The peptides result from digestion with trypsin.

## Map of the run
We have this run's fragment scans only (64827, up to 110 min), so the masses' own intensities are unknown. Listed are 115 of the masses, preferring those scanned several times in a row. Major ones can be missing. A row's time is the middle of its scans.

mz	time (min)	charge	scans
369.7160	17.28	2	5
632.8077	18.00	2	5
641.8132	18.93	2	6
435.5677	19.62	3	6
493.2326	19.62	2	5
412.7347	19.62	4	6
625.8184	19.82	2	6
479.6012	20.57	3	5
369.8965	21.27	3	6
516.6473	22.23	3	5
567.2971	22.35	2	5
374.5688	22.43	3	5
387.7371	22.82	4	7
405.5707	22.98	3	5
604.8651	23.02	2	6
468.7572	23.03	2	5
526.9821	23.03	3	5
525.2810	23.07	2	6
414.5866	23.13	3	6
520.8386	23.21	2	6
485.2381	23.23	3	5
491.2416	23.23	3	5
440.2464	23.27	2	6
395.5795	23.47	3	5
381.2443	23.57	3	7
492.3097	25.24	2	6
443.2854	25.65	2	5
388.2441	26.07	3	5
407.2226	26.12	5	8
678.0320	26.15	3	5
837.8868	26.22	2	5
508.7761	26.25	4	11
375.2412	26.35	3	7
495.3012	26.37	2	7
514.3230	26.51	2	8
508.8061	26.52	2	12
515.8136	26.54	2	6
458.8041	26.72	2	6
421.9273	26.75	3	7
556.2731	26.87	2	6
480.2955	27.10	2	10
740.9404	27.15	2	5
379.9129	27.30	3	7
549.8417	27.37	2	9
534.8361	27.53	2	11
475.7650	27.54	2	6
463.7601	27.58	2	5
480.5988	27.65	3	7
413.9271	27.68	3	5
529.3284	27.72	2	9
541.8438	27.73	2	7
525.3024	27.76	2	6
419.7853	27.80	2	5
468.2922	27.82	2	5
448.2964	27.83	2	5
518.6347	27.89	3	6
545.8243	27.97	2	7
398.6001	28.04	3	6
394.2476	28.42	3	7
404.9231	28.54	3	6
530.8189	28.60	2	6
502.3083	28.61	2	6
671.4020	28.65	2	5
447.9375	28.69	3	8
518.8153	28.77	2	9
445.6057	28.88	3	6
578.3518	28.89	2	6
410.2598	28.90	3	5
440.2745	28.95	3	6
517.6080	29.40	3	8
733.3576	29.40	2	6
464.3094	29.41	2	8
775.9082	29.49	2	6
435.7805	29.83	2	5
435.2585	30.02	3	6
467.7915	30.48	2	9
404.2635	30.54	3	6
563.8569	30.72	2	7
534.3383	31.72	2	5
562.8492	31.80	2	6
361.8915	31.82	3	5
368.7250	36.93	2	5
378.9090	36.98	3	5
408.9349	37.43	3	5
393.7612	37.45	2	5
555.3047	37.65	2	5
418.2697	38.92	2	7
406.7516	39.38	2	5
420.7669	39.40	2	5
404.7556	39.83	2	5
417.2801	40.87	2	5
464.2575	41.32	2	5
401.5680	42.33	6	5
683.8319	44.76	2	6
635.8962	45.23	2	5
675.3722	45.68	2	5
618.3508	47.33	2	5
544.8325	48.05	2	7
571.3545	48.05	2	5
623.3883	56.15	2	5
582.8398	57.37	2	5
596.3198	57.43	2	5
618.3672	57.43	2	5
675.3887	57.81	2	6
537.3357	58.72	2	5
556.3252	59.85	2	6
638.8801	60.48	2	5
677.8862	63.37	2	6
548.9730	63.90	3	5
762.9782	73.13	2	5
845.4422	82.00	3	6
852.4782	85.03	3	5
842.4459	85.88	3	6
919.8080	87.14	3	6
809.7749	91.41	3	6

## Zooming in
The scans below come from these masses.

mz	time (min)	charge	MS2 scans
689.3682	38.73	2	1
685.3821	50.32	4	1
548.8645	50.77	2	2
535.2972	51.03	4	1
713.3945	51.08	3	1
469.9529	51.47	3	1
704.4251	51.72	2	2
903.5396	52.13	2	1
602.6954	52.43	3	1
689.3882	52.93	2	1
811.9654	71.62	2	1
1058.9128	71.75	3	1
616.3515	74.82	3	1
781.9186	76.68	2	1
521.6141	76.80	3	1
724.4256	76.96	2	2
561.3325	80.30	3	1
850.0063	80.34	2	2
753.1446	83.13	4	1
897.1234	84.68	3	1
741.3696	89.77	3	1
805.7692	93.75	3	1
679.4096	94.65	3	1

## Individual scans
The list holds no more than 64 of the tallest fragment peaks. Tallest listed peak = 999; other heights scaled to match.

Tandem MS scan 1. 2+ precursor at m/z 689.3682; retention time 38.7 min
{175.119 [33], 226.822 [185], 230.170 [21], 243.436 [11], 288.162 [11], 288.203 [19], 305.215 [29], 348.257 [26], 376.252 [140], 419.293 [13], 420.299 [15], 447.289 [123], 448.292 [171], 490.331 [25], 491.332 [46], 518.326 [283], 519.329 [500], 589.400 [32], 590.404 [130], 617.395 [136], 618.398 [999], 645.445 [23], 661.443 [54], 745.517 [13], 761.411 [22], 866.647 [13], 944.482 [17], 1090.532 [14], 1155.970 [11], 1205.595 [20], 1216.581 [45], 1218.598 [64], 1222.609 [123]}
Peptide call: [TMTpro]-EQQAAEELR
ID confidence: fairly confident, 90%
Marked peaks: 175.119 (y1), 288.203 (y2), 305.215 (intact tag), 761.411 (b4), 944.482 (y8), 1090.532 (b7)

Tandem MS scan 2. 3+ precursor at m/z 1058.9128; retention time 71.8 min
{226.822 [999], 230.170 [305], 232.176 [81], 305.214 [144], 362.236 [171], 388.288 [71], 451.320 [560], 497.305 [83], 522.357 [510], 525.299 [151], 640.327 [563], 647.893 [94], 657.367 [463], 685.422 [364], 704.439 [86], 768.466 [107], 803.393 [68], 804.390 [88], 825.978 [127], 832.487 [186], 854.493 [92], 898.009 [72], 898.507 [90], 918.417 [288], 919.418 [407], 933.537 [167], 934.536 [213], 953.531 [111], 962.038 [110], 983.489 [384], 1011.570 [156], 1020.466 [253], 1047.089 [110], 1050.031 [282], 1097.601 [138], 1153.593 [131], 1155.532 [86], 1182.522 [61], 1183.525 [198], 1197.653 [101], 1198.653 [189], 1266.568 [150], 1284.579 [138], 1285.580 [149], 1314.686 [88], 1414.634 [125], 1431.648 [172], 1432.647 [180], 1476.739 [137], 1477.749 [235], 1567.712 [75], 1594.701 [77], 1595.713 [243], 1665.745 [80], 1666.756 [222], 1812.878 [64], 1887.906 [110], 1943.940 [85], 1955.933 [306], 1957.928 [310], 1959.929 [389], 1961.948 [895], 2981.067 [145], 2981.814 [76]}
Peptide call: [TMTpro]-IK[TMTpro]SLDELQDGSQVAVPNDPTNLGR
ID confidence: fairly confident, 90%
Marked peaks: 305.214 (intact tag), 647.893 (b6^2+), 657.367 (y6), 704.439 (b7^2+), 768.466 (b8^2+), 825.978 (b9^2+), 854.493 (b10^2+), 898.009 (b11^2+), 898.507 (b11^2+ M+1), 953.531 (b12-NH3^2+), 962.038 (b12^2+), 983.489 (y9), 1011.570 (b13^2+), 1047.089 (b14^2+), 1153.593 (y11)
Probable co-eluting peptide: [TMTpro]-GYDYDTYTFYAK[TMTpro], 2+, precursor 1058.03. Ions: 451.320 (y1), 522.357 (y2), 525.299 (b2), 640.327 (b3), 685.422 (y3), 803.393 (b4), 832.487 (y4), 918.417 (b5), 933.537 (y5), 1182.522 (b7), 1197.653 (y7)

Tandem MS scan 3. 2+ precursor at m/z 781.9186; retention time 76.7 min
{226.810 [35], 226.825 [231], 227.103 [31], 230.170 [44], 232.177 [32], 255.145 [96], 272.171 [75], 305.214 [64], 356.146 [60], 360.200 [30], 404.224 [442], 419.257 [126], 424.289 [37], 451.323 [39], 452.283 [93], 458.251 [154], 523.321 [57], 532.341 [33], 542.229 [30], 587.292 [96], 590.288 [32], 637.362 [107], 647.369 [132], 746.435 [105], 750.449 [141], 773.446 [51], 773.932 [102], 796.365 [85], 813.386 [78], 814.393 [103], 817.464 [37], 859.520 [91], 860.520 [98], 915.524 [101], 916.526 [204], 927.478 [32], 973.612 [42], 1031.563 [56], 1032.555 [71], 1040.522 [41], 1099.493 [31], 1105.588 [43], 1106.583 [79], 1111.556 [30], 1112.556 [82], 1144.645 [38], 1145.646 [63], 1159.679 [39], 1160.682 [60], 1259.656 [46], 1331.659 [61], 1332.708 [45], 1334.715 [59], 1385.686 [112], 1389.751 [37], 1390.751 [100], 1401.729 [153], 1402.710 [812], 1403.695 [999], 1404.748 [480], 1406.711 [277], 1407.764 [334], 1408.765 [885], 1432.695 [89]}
Peptide call: [TMTpro]-FANLPEEWPR
ID confidence: fairly confident, 90%
Marked peaks: 255.145 (y2-NH3), 272.171 (y2), 305.214 (intact tag), 424.289 (a1), 452.283 (b1), 458.251 (y3), 523.321 (b2), 587.292 (y4), 637.362 (b3), 750.449 (b4), 796.365 (y6-NH3), 813.386 (y6), 1040.522 (y8), 1105.588 (b7), 1111.556 (y9)
Probable co-eluting peptide: [TMTpro]-NIDVLIADTAGR, 2+, precursor 781.45. Ions: 404.224 (y4), 532.341 (b2), 590.288 (y6), 647.369 (b3), 746.435 (b4), 859.520 (b5), 915.524 (y9)

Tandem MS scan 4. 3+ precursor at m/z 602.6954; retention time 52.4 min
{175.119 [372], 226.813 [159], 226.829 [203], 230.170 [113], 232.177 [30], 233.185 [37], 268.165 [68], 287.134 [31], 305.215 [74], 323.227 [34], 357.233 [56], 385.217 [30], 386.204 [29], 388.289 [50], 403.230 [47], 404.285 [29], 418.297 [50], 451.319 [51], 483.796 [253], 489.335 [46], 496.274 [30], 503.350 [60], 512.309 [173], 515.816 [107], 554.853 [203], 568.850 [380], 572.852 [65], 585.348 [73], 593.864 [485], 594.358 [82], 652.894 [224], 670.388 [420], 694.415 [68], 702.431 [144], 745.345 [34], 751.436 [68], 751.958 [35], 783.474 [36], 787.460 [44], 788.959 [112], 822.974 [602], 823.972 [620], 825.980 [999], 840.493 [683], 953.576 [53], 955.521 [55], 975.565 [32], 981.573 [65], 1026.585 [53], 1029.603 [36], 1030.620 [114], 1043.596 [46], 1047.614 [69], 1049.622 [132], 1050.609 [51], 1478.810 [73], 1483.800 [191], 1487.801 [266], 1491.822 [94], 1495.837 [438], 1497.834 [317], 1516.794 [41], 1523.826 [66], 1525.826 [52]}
Peptide call: [TMTpro]-NK[TMTpro]DGIPAVVER
ID confidence: confident, 99%
Marked peaks: 175.119 (y1), 268.165 (internal GIP), 287.134 (y2-NH3), 305.215 (intact tag), 385.217 (y3-H2O), 386.204 (y3-NH3), 403.230 (y3), 483.796 (b3^2+), 496.274 (internal PAVVE), 512.309 (b4^2+), 568.850 (b5^2+), 652.894 (b7^2+), 670.388 (y6), 694.415 (y10^2+), 702.431 (b8^2+), 751.958 (b9^2+), 783.474 (y7), 840.493 (y8), 955.521 (y9)

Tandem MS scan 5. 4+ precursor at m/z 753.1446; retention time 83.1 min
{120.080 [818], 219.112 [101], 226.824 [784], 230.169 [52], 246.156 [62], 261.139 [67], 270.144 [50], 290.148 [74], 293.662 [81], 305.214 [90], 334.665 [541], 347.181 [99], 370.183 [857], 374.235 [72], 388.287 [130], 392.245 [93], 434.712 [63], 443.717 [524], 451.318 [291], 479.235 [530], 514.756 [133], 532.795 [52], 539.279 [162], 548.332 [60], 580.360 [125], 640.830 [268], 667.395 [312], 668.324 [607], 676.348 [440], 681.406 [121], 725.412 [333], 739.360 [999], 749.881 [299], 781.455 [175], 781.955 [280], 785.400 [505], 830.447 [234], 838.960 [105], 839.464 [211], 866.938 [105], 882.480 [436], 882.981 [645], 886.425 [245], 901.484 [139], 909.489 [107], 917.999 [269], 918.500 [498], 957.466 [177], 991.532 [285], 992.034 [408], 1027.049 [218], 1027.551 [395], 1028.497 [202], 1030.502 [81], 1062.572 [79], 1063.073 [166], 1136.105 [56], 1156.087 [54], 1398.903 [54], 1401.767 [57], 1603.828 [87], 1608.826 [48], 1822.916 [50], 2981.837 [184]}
Peptide call: [TMTpro]-SM[Oxidation]EAFAAFASDLDK[TMTpro]ASQQQLAR
ID confidence: confident, 99%
Marked peaks: 120.080 (Imm-F), 246.156 (y2), 290.148 (internal AFA), 305.214 (intact tag), 392.245 (b1), 539.279 (b2), 667.395 (y9^2+), 668.324 (b3), 739.360 (b4), 781.455 (y11^2+), 781.955 (y11^2+ M+1), 830.447 (y7), 838.960 (y12^2+), 839.464 (y12^2+ M+1), 882.480 (y13^2+), 882.981 (y13^2+ M+1), 886.425 (b5), 901.484 (y8), 909.489 (y14-NH3^2+), 917.999 (y14^2+), 918.500 (y14^2+ M+1), 957.466 (b6), 991.532 (y15^2+), 992.034 (y15^2+ M+1), 1027.049 (y16^2+), 1027.551 (y16^2+ M+1), 1028.497 (b7), 1062.572 (y17^2+), 1063.073 (y17^2+ M+1), 1136.105 (y18^2+)

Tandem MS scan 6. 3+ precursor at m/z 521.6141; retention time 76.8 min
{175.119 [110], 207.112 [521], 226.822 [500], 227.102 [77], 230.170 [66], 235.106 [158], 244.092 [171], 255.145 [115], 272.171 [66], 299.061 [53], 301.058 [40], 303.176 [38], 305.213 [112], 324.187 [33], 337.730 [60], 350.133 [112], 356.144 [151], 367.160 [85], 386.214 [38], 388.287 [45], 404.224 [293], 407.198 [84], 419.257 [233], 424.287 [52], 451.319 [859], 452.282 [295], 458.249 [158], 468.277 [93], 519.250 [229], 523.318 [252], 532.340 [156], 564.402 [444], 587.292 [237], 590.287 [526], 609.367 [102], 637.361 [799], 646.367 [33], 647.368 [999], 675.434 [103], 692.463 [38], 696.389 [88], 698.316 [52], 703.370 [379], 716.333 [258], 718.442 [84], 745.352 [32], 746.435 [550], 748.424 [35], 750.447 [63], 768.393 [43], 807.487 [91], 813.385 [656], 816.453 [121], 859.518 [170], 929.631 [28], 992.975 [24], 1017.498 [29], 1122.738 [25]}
The same neutral mass as scan 3, at another charge and at about the same time. Shared peaks include scan 3's b1, b2, b3, b4, y2, y3, y4 and y6.
Peptide call: [TMTpro]-FANLPEEWPR
ID confidence: confident, 99%
Marked peaks: 175.119 (y1), 255.145 (y2-NH3), 272.171 (y2), 305.213 (intact tag), 356.144 (internal PEE), 407.198 (y6^2+), 424.287 (a1), 452.282 (b1), 458.249 (y3), 523.318 (b2), 587.292 (y4), 609.367 (a3), 637.361 (b3), 716.333 (y5), 750.447 (b4), 813.385 (y6)
Probable co-eluting peptide: [TMTpro]-NIDVLIADTAGR, 3+, precursor 521.30. Ions: 303.176 (y3), 404.224 (y4), 519.250 (y5), 532.340 (b2), 590.287 (y6), 647.368 (b3), 703.370 (y7), 746.435 (b4), 816.453 (y8), 859.518 (b5)

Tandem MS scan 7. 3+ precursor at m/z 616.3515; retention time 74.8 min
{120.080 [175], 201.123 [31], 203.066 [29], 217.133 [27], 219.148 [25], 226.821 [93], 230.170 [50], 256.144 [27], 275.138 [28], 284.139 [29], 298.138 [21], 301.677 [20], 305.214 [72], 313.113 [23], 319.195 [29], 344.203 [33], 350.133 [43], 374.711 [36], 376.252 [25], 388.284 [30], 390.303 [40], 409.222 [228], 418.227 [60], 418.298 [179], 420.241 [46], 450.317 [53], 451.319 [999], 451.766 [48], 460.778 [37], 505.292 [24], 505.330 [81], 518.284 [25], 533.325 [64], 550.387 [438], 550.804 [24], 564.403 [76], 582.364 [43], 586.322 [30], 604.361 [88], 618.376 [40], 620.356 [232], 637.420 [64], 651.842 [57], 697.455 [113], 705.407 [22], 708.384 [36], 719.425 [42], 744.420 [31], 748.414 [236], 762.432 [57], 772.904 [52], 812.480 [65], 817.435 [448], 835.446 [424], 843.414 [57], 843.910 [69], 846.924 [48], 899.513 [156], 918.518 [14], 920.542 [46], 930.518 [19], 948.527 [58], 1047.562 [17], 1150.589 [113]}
Peptide call: [TMTpro]-ISDQSISDFVK[TMTpro]
ID confidence: confident, 99%
Marked peaks: 120.080 (Imm-F), 201.123 (internal SI), 203.066 (internal SD), 305.214 (intact tag), 350.133 (internal SDF), 390.303 (a1), 418.298 (b1), 451.319 (y1), 505.330 (b2), 550.387 (y2), 620.356 (b3), 697.455 (y3), 748.414 (b4), 812.480 (y4), 817.435 (b5-H2O), 835.446 (b5), 899.513 (y5), 930.518 (b6-H2O), 948.527 (b6), 1150.589 (b8)

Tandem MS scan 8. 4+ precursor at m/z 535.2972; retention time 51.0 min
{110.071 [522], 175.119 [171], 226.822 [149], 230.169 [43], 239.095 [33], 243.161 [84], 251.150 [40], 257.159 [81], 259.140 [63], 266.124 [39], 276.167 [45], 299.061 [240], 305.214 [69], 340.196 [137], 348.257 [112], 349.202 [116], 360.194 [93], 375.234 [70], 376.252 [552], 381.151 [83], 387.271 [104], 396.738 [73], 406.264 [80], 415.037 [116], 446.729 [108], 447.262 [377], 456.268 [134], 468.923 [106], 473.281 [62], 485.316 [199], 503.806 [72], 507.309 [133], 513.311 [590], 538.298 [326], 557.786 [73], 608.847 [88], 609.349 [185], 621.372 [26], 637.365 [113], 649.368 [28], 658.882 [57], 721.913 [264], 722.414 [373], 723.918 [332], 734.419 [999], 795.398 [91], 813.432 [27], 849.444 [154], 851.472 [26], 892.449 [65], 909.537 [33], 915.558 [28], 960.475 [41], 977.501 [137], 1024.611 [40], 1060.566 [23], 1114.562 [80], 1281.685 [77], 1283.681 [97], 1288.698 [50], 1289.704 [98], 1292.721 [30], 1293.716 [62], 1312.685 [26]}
Peptide call: [TMTpro]-AHPSLTLHQDPVYVTR
ID confidence: confident, 99%
Marked peaks: 110.071 (Imm-H), 175.119 (y1), 251.150 (internal LH), 257.159 (b2^2+), 259.140 (y2-NH3), 266.124 (internal HQ), 276.167 (y2), 305.214 (intact tag), 340.196 (b4-H2O^2+), 348.257 (a1), 349.202 (b4^2+), 360.194 (internal PVY), 375.234 (y3), 376.252 (b1), 381.151 (internal HQD), 396.738 (b5-H2O^2+), 447.262 (b6-H2O^2+), 456.268 (b6^2+), 468.923 (b10^3+), 485.316 (a2), 503.806 (b7-H2O^2+), 513.311 (b2), 538.298 (y4), 557.786 (y9^2+), 637.365 (y5), 649.368 (internal PSLTLH), 734.419 (y6), 813.432 (y14^2+), 849.444 (y7), 960.475 (y8-NH3), 977.501 (y8), 1024.611 (b7), 1114.562 (y9)

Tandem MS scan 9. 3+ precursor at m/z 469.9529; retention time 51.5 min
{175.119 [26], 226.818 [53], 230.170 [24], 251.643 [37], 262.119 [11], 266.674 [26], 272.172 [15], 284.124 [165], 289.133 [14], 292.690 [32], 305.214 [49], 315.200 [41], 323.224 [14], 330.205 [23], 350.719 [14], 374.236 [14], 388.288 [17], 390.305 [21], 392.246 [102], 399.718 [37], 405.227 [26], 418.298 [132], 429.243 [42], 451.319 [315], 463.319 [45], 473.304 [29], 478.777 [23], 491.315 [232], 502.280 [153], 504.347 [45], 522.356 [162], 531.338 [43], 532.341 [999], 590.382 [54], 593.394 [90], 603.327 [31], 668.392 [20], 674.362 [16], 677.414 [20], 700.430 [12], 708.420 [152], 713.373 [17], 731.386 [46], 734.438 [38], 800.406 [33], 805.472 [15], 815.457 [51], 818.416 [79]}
Peptide call: [TMTpro]-LNPADAAK[TMTpro]
ID confidence: confident, 99%
Marked peaks: 284.124 (internal PAD), 305.214 (intact tag), 390.305 (a1), 418.298 (b1), 451.319 (y1), 504.347 (a2), 522.356 (y2), 532.341 (b2), 593.394 (y3), 700.430 (b4), 708.420 (y4), 815.457 (b5)

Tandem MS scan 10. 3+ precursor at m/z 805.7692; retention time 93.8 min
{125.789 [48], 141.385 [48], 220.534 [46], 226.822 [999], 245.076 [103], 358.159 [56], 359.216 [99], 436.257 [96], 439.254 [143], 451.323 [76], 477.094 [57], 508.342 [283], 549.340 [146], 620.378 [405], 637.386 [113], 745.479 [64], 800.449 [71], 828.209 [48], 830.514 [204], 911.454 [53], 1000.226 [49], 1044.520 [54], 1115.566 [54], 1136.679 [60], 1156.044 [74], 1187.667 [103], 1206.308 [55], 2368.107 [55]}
Peptide call: [TMTpro]-MIAPILDEIADEYQ[Deamidated]GK[TMTpro]
ID confidence: confident, 99%
Marked peaks: 245.076 (internal DE), 436.257 (b1), 439.254 (internal PILD), 451.323 (y1), 508.342 (y2), 549.340 (b2), 620.378 (b3), 637.386 (y3), 800.449 (y4), 830.514 (b5), 1044.520 (y6), 1115.566 (y7), 1187.667 (b8)

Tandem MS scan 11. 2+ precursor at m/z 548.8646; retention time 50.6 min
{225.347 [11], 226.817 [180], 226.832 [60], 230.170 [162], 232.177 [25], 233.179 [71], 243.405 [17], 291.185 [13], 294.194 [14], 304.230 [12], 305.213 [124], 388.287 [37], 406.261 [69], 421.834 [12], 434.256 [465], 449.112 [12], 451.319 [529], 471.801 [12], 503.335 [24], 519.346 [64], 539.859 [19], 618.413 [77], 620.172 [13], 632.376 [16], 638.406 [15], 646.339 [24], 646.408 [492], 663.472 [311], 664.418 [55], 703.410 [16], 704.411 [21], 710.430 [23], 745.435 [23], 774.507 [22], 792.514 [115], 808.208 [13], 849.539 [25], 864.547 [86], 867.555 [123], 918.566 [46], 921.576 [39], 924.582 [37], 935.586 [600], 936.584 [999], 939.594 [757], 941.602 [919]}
Peptide call: no reliable match

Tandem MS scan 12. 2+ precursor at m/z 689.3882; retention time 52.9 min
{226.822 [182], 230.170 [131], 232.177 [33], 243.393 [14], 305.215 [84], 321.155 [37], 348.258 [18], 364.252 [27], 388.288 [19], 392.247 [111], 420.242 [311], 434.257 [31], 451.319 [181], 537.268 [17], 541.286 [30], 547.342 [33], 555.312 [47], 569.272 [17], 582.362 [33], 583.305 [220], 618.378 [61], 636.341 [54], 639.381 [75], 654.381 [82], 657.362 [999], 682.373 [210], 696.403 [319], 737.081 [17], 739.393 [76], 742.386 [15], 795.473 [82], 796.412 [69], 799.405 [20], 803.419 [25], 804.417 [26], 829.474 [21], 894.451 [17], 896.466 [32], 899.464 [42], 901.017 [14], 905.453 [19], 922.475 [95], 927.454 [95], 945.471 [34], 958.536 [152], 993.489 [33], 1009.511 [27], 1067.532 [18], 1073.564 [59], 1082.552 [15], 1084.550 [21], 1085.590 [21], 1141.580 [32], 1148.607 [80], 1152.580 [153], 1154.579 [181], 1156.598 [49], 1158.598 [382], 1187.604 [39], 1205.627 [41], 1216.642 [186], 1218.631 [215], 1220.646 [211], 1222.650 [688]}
Peptide call: [TMTpro]-DYVGGMK[TMTpro]
ID confidence: confident, 99%
Marked peaks: 305.215 (intact tag), 392.247 (a1), 420.242 (b1), 451.319 (y1), 555.312 (a2), 582.362 (y2), 583.305 (b2), 639.381 (y3), 654.381 (a3), 682.373 (b3), 696.403 (y4), 739.393 (b4), 795.473 (y5), 796.412 (b5), 899.464 (a6), 927.454 (b6), 958.536 (y6)

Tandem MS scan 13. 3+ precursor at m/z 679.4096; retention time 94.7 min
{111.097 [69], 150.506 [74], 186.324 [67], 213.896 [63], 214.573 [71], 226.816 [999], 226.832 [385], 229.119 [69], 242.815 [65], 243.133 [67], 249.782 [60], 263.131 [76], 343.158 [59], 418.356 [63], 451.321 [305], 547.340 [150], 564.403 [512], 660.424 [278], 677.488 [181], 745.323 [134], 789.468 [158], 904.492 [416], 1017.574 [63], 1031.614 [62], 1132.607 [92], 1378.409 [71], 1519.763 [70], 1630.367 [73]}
Peptide call: [TMTpro]-EILEDLDNLILK[TMTpro]
ID confidence: confident, 99%
Marked peaks: 229.119 (internal DL), 243.133 (internal LE), 343.158 (internal LDN), 451.321 (y1), 547.340 (b2), 564.403 (y2), 660.424 (b3), 677.488 (y3), 789.468 (b4), 904.492 (b5), 1017.574 (b6), 1132.607 (b7)

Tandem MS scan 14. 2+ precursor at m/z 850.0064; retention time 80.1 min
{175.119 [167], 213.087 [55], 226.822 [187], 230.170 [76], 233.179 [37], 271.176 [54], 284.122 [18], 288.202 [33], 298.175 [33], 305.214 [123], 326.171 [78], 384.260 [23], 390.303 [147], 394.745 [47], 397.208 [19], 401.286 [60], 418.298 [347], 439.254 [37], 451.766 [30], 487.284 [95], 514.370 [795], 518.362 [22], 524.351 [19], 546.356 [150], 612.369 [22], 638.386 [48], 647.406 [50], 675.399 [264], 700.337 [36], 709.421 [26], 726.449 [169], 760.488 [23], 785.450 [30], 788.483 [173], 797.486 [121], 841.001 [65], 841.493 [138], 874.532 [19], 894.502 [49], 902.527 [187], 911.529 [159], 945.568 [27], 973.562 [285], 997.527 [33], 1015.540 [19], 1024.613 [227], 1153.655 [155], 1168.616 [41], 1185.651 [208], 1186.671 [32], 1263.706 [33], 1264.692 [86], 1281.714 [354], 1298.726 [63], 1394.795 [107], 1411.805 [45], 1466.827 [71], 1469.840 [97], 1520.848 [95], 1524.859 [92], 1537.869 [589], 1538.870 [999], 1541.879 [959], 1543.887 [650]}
Peptide call: [TMTpro]-LQELNAPDIIIR
ID confidence: confident, 99%
Marked peaks: 175.119 (y1), 213.087 (internal PD), 271.176 (y2-NH3), 284.122 (internal APD), 288.202 (y2), 305.214 (intact tag), 326.171 (internal PDI), 384.260 (y3-NH3), 390.303 (a1), 397.208 (internal APDI), 401.286 (y3), 418.298 (b1), 439.254 (internal PDII), 514.370 (y4), 518.362 (a2), 546.356 (b2), 612.369 (y5-NH3), 647.406 (a3), 675.399 (b3), 709.421 (y6-NH3), 726.449 (y6), 760.488 (a4), 788.483 (b4), 797.486 (y7), 841.001 (p-H2O^2+), 841.493 (p-NH3^2+), 874.532 (a5), 894.502 (y8-NH3), 902.527 (b5), 911.529 (y8), 945.568 (a6), 973.562 (b6), 1024.613 (y9), 1153.655 (y10), 1168.616 (b8-NH3), 1185.651 (b8), 1263.706 (y11-H2O), 1264.692 (y11-NH3), 1281.714 (y11), 1298.726 (b9), 1394.795 (b10-NH3), 1411.805 (b10)
Probable co-eluting peptide: [TMTpro]-YVAFETIYAPEQMPGQQDR, 3+, precursor 849.76. Ions: 638.386 (b3), 700.337 (y6), 785.450 (b4), 1015.540 (b6)

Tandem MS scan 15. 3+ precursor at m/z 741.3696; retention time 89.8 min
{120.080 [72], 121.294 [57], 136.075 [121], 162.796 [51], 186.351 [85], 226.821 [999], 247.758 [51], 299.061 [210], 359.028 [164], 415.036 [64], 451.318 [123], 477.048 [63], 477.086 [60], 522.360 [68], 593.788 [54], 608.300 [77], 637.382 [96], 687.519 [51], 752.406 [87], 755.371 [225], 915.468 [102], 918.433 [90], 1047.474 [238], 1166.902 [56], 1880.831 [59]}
Peptide call: [TMTpro]-MGDFYELFYDDAK[TMTpro]
ID confidence: confident, 99%
Marked peaks: 120.080 (Imm-F), 136.075 (Imm-Y), 451.318 (y1), 522.360 (y2), 608.300 (b3), 637.382 (y3), 752.406 (y4), 755.371 (b4), 915.468 (y5), 918.433 (b5), 1047.474 (b6)

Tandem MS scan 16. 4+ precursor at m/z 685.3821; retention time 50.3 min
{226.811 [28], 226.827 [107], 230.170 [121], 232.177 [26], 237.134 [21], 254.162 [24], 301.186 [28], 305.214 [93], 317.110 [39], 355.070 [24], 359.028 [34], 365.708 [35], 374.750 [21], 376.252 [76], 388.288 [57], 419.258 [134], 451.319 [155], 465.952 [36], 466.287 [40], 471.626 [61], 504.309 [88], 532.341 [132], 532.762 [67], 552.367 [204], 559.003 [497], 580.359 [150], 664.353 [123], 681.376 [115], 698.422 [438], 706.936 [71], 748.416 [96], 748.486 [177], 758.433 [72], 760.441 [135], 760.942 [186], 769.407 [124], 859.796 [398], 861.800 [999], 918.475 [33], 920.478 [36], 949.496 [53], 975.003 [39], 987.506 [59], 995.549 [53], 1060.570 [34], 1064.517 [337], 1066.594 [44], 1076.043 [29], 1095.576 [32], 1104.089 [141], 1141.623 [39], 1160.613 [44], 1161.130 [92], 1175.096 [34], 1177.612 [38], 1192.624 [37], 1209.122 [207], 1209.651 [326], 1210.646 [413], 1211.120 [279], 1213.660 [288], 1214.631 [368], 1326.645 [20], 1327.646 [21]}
Peptide call: [TMTpro]-NLSESNDYVPRPASRPVTK[TMTpro]
ID confidence: confident, 99%
Marked peaks: 305.214 (intact tag), 317.110 (internal SND), 374.750 (y4^2+), 419.258 (b1), 451.319 (y1), 471.626 (y10^3+), 532.341 (b2), 552.367 (y2), 559.003 (y12^3+), 580.359 (y8^2+), 664.353 (b15^3+), 698.422 (y10-NH3^2+), 706.936 (y10^2+), 748.416 (b4), 748.486 (y4), 949.496 (b6), 987.506 (b15-NH3^2+), 1060.570 (y16^2+), 1064.517 (b7), 1095.576 (y17-NH3^2+), 1104.089 (y17^2+), 1326.645 (b9), 1327.646 (b9 M+1)

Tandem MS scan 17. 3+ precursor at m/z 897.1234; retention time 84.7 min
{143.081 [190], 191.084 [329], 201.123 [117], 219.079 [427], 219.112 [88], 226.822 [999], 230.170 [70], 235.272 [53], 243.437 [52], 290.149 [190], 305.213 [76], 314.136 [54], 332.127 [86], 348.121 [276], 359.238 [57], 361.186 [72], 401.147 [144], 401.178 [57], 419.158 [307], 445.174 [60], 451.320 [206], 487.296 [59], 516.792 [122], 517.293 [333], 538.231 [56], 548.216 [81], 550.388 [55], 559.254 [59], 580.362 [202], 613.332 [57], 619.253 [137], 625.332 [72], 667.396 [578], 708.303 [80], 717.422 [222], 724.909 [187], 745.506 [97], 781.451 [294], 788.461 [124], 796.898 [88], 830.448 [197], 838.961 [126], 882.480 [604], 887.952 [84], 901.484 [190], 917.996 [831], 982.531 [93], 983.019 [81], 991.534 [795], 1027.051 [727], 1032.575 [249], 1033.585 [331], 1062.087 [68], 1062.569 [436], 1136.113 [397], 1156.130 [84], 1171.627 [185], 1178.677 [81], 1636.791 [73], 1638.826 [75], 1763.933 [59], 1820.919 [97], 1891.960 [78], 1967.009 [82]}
Compared with scan 5, this peptide measures about 320.20 Da lighter. The peaks in common include scan 5's y11^2+, y12^2+, y13^2+, y14^2+, y15^2+, y16^2+, y17^2+ and y18^2+. Shifted by that mass: scan 5's b2 to 219.079, b3 to 348.121, b4 to 419.158, b7 to 708.303.
Peptide call: SMEAFAAFASDLDK[TMTpro]ASQQQLAR
ID confidence: confident, 99%
Marked peaks: 143.081 (internal AA), 191.084 (a2), 219.079 (b2), 219.112 (internal AF), 290.149 (internal AFA), 305.213 (intact tag), 332.127 (internal MEA), 348.121 (b3), 359.238 (y3), 361.186 (internal AFAA), 401.147 (b4-H2O), 419.158 (b4), 487.296 (y4), 548.216 (b5-H2O), 619.253 (b6-H2O), 667.396 (y9^2+), 708.303 (b7), 724.909 (y10^2+), 781.451 (y11^2+), 830.448 (y7), 838.961 (y12^2+), 882.480 (y13^2+), 901.484 (y8), 917.996 (y14^2+), 982.531 (y15-H2O^2+), 983.019 (y15-NH3^2+), 991.534 (y15^2+), 1027.051 (y16^2+), 1062.569 (y17^2+), 1136.113 (y18^2+), 1171.627 (y19^2+), 1763.933 (y13)

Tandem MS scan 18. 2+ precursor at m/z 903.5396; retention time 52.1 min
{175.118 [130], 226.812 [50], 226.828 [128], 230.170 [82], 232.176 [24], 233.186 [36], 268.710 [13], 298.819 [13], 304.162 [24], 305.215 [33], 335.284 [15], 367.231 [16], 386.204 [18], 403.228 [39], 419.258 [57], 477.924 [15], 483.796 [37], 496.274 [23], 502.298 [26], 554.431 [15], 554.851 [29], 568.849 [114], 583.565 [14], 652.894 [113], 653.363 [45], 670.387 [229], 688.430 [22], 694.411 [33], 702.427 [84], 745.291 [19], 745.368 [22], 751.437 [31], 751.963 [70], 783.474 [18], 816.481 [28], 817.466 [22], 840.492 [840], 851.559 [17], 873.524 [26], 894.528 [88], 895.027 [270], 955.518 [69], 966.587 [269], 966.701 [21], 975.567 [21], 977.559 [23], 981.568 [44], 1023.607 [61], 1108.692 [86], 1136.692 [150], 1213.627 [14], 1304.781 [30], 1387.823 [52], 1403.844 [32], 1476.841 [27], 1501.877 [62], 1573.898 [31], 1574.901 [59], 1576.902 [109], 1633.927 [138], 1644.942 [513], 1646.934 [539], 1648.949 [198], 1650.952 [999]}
The same neutral mass as scan 4, at another charge and at about the same time. The peaks in common include scan 4's b9^2+, y1, y3, y6, y7, y8, y9 and y10^2+.
Peptide call: [TMTpro]-NK[TMTpro]DGIPAVVER
ID confidence: confident, 99%
Marked peaks: 175.118 (y1), 304.162 (y2), 305.215 (intact tag), 367.231 (internal PAVV), 386.204 (y3-NH3), 403.228 (y3), 419.258 (b1), 496.274 (internal PAVVE), 502.298 (y4), 568.849 (b5^2+), 652.894 (b7^2+), 653.363 (y6-NH3), 670.387 (y6), 694.411 (y10^2+), 702.427 (b8^2+), 751.963 (b9^2+), 783.474 (y7), 816.481 (b10^2+), 840.492 (y8), 851.559 (b2), 894.528 (p-H2O^2+), 895.027 (p-NH3^2+), 955.518 (y9), 966.587 (b3), 1023.607 (b4), 1108.692 (a5), 1136.692 (b5), 1304.781 (b7), 1387.823 (y10), 1403.844 (b8)

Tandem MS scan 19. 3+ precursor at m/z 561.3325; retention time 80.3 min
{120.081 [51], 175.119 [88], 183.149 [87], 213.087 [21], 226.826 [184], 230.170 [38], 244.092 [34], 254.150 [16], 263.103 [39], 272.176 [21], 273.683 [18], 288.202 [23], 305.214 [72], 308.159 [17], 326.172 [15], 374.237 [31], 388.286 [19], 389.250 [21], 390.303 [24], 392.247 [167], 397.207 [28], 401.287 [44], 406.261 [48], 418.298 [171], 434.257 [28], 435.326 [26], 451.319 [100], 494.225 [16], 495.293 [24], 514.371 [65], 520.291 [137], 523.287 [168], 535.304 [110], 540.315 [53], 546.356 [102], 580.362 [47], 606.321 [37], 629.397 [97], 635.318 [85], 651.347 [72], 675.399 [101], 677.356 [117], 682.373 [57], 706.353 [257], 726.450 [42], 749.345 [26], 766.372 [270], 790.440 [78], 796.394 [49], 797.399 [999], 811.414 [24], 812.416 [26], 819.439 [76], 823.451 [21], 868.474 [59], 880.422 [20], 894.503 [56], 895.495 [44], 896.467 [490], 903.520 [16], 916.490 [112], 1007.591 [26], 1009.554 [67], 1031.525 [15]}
Relative to scan 14, this peptide measures about 17.02 Da lighter. The peaks in common include that scan's b1, b2, b3, y1, y2, y3, y4 and y6. Moved by the same mass: that scan's y8 to 894.503, y9 to 1007.591.
Peptide call: [TMTpro]-LQELN[Ammonia-loss]APDIIIR
ID confidence: leaning, 75%
Other contenders: something unlisted (doubtful, 25%)
Marked peaks: 175.119 (y1), 288.202 (y2), 305.214 (intact tag), 390.303 (a1), 401.287 (y3), 418.298 (b1), 495.293 (y9-H2O^2+), 514.371 (y4), 546.356 (b2), 629.397 (y5), 675.399 (b3), 726.450 (y6), 868.474 (b5-NH3), 894.503 (y8), 1007.591 (y9)

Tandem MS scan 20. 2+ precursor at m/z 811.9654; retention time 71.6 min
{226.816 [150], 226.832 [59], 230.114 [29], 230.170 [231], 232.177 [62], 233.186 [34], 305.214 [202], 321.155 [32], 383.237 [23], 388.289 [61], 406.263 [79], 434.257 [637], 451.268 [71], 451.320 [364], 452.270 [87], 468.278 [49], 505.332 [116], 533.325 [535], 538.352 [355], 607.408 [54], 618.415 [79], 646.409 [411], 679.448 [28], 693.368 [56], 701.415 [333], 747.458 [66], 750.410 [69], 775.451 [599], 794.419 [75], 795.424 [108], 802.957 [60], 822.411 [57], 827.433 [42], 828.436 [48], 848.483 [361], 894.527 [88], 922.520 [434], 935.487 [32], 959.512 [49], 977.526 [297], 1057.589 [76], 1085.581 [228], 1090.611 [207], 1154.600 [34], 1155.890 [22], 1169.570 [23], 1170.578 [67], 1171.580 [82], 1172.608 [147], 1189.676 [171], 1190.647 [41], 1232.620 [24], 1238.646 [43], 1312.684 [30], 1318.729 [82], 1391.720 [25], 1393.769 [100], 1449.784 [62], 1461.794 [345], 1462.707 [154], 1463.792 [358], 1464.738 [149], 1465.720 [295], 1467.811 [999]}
Peptide call: [TMTpro]-EVIEFYSK[TMTpro]
ID confidence: confident, 99%
Marked peaks: 305.214 (intact tag), 406.263 (a1), 434.257 (b1), 451.320 (y1), 505.332 (a2), 533.325 (b2), 538.352 (y2), 618.415 (a3), 646.409 (b3), 701.415 (y3), 747.458 (a4), 775.451 (b4), 802.957 (p-H2O^2+), 848.483 (y4), 894.527 (a5), 922.520 (b5), 959.512 (y5-H2O), 977.526 (y5), 1057.589 (a6), 1085.581 (b6), 1090.611 (y6), 1154.600 (b7-H2O), 1172.608 (b7), 1189.676 (y7)

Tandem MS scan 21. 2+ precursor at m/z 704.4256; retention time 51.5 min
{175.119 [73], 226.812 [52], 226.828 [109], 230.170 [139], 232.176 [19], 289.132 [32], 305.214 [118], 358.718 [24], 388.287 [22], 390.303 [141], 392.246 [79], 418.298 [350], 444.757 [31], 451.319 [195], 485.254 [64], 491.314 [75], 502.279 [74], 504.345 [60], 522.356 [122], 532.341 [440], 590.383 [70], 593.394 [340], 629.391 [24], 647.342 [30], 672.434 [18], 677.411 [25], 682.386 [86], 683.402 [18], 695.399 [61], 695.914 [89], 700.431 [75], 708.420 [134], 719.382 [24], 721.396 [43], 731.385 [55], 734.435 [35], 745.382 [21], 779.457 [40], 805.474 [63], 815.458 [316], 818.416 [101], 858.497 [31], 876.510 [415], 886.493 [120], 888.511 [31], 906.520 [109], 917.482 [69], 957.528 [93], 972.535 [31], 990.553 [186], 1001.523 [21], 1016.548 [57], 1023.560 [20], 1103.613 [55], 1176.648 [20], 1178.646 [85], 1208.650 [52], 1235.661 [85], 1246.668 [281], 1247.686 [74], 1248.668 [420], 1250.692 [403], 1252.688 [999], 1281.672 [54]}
The same neutral mass as scan 9, in a different charge state and at about the same time. Shared peaks include that scan's b1, b2, b4, b5, y1, y2, y3 and y4.
Peptide call: [TMTpro]-LNPADAAK[TMTpro]
ID confidence: confident, 99%
Marked peaks: 305.214 (intact tag), 390.303 (a1), 418.298 (b1), 451.319 (y1), 504.345 (a2), 522.356 (y2), 532.341 (b2), 593.394 (y3), 629.391 (b3), 672.434 (a4), 683.402 (b4-NH3), 695.914 (p-NH3^2+), 700.431 (b4), 708.420 (y4), 779.457 (y5), 815.458 (b5), 858.497 (y6-H2O), 876.510 (y6), 886.493 (b6), 957.528 (b7), 972.535 (y7-H2O), 990.553 (y7)
Probable co-eluting peptide: [TMTpro]-SVVSGATPVMR, 2+, precursor 704.40. Ions: 175.119 (y1), 491.314 (b2), 502.279 (y4), 590.383 (b3), 677.411 (b4), 731.385 (y7), 734.435 (b5), 805.474 (b6), 818.416 (y8), 906.520 (b7), 917.482 (y9), 1016.548 (y10)

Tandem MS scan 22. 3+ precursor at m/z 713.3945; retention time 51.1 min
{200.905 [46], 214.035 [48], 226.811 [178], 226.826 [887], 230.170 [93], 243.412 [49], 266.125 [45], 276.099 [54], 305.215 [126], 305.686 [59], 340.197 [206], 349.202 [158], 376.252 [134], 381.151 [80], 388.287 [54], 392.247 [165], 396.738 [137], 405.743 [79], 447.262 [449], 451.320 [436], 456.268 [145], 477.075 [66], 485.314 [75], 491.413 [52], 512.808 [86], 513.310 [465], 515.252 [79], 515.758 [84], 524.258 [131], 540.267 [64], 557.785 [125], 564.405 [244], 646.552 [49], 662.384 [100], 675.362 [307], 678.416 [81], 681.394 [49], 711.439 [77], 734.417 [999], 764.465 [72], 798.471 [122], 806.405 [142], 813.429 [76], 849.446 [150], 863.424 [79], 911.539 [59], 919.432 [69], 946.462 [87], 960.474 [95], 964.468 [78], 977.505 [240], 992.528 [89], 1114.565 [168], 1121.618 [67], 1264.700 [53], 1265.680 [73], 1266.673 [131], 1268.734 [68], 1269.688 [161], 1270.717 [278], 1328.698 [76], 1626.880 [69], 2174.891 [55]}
The same neutral mass as scan 8, at another charge and at about the same time. The peaks in common include scan 8's b4^2+, b6^2+, y6, y7, y8, y9, y9^2+ and y14^2+.
Peptide call: [TMTpro]-AHPSLTLHQDPVYVTR
ID confidence: confident, 99%
Marked peaks: 266.125 (internal HQ), 305.215 (intact tag), 305.686 (b3^2+), 340.197 (b4-H2O^2+), 349.202 (b4^2+), 376.252 (b1), 381.151 (internal HQD), 396.738 (b5-H2O^2+), 405.743 (b5^2+), 447.262 (b6-H2O^2+), 456.268 (b6^2+), 485.314 (a2), 512.808 (b7^2+), 513.310 (b2), 557.785 (y9^2+), 734.417 (y6), 813.429 (y14^2+), 849.446 (y7), 960.474 (y8-NH3), 977.505 (y8), 1114.565 (y9), 1328.698 (y11)

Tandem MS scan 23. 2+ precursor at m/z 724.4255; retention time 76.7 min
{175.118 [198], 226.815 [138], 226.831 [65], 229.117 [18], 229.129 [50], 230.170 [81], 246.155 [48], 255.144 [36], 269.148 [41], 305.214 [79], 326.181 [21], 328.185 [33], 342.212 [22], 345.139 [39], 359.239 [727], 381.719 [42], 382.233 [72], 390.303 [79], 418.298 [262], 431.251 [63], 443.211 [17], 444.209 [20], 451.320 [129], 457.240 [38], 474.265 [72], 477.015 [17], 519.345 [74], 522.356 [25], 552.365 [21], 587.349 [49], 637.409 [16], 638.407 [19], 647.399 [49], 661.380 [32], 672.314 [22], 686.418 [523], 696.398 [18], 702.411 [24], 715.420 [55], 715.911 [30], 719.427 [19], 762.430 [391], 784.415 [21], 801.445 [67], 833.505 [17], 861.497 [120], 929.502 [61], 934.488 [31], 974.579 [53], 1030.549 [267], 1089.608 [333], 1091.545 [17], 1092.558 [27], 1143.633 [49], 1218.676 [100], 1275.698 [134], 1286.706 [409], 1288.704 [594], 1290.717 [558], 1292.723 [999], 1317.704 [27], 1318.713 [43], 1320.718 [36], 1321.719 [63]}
Peptide call: [TMTpro]-LTQDVLDIAR
ID confidence: confident, 99%
Marked peaks: 175.118 (y1), 229.117 (internal LD), 229.129 (y2-NH3), 246.155 (y2), 305.214 (intact tag), 328.185 (internal DVL), 342.212 (y3-NH3), 345.139 (internal TQD), 359.239 (y3), 390.303 (a1), 418.298 (b1), 443.211 (internal DVLD), 444.209 (internal TQDV), 457.240 (y4-NH3), 474.265 (y4), 519.345 (b2), 587.349 (y5), 647.399 (b3), 686.418 (y6), 715.420 (p-H2O^2+), 715.911 (p-NH3^2+), 762.430 (b4), 784.415 (y7-NH3), 801.445 (y7), 833.505 (a5), 861.497 (b5), 929.502 (y8), 974.579 (b6), 1030.549 (y9), 1089.608 (b7)

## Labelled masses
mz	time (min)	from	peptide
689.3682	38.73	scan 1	[TMTpro]-EQQAAEELR
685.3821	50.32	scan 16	[TMTpro]-NLSESNDYVPRPASRPVTK[TMTpro]
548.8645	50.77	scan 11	unknown
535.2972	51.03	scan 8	[TMTpro]-AHPSLTLHQDPVYVTR
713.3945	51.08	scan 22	[TMTpro]-AHPSLTLHQDPVYVTR
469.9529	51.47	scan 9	[TMTpro]-LNPADAAK[TMTpro]
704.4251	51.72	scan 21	[TMTpro]-LNPADAAK[TMTpro]
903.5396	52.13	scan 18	[TMTpro]-NK[TMTpro]DGIPAVVER
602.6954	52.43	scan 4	[TMTpro]-NK[TMTpro]DGIPAVVER
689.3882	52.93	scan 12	[TMTpro]-DYVGGMK[TMTpro]
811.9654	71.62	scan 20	[TMTpro]-EVIEFYSK[TMTpro]
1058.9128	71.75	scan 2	[TMTpro]-IK[TMTpro]SLDELQDGSQVAVPNDPTNLGR
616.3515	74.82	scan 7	[TMTpro]-ISDQSISDFVK[TMTpro]
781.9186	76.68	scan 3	[TMTpro]-FANLPEEWPR
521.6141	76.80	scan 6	[TMTpro]-FANLPEEWPR
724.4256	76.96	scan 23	[TMTpro]-LTQDVLDIAR
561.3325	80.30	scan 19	[TMTpro]-LQELN[Ammonia-loss]APDIIIR (uncertain)
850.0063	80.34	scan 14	[TMTpro]-LQELNAPDIIIR
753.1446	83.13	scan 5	[TMTpro]-SM[Oxidation]EAFAAFASDLDK[TMTpro]ASQQQLAR
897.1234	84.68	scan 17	SMEAFAAFASDLDK[TMTpro]ASQQQLAR
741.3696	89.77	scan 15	[TMTpro]-MGDFYELFYDDAK[TMTpro]
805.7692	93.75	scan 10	[TMTpro]-MIAPILDEIADEYQ[Deamidated]GK[TMTpro]
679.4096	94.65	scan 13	[TMTpro]-EILEDLDNLILK[TMTpro]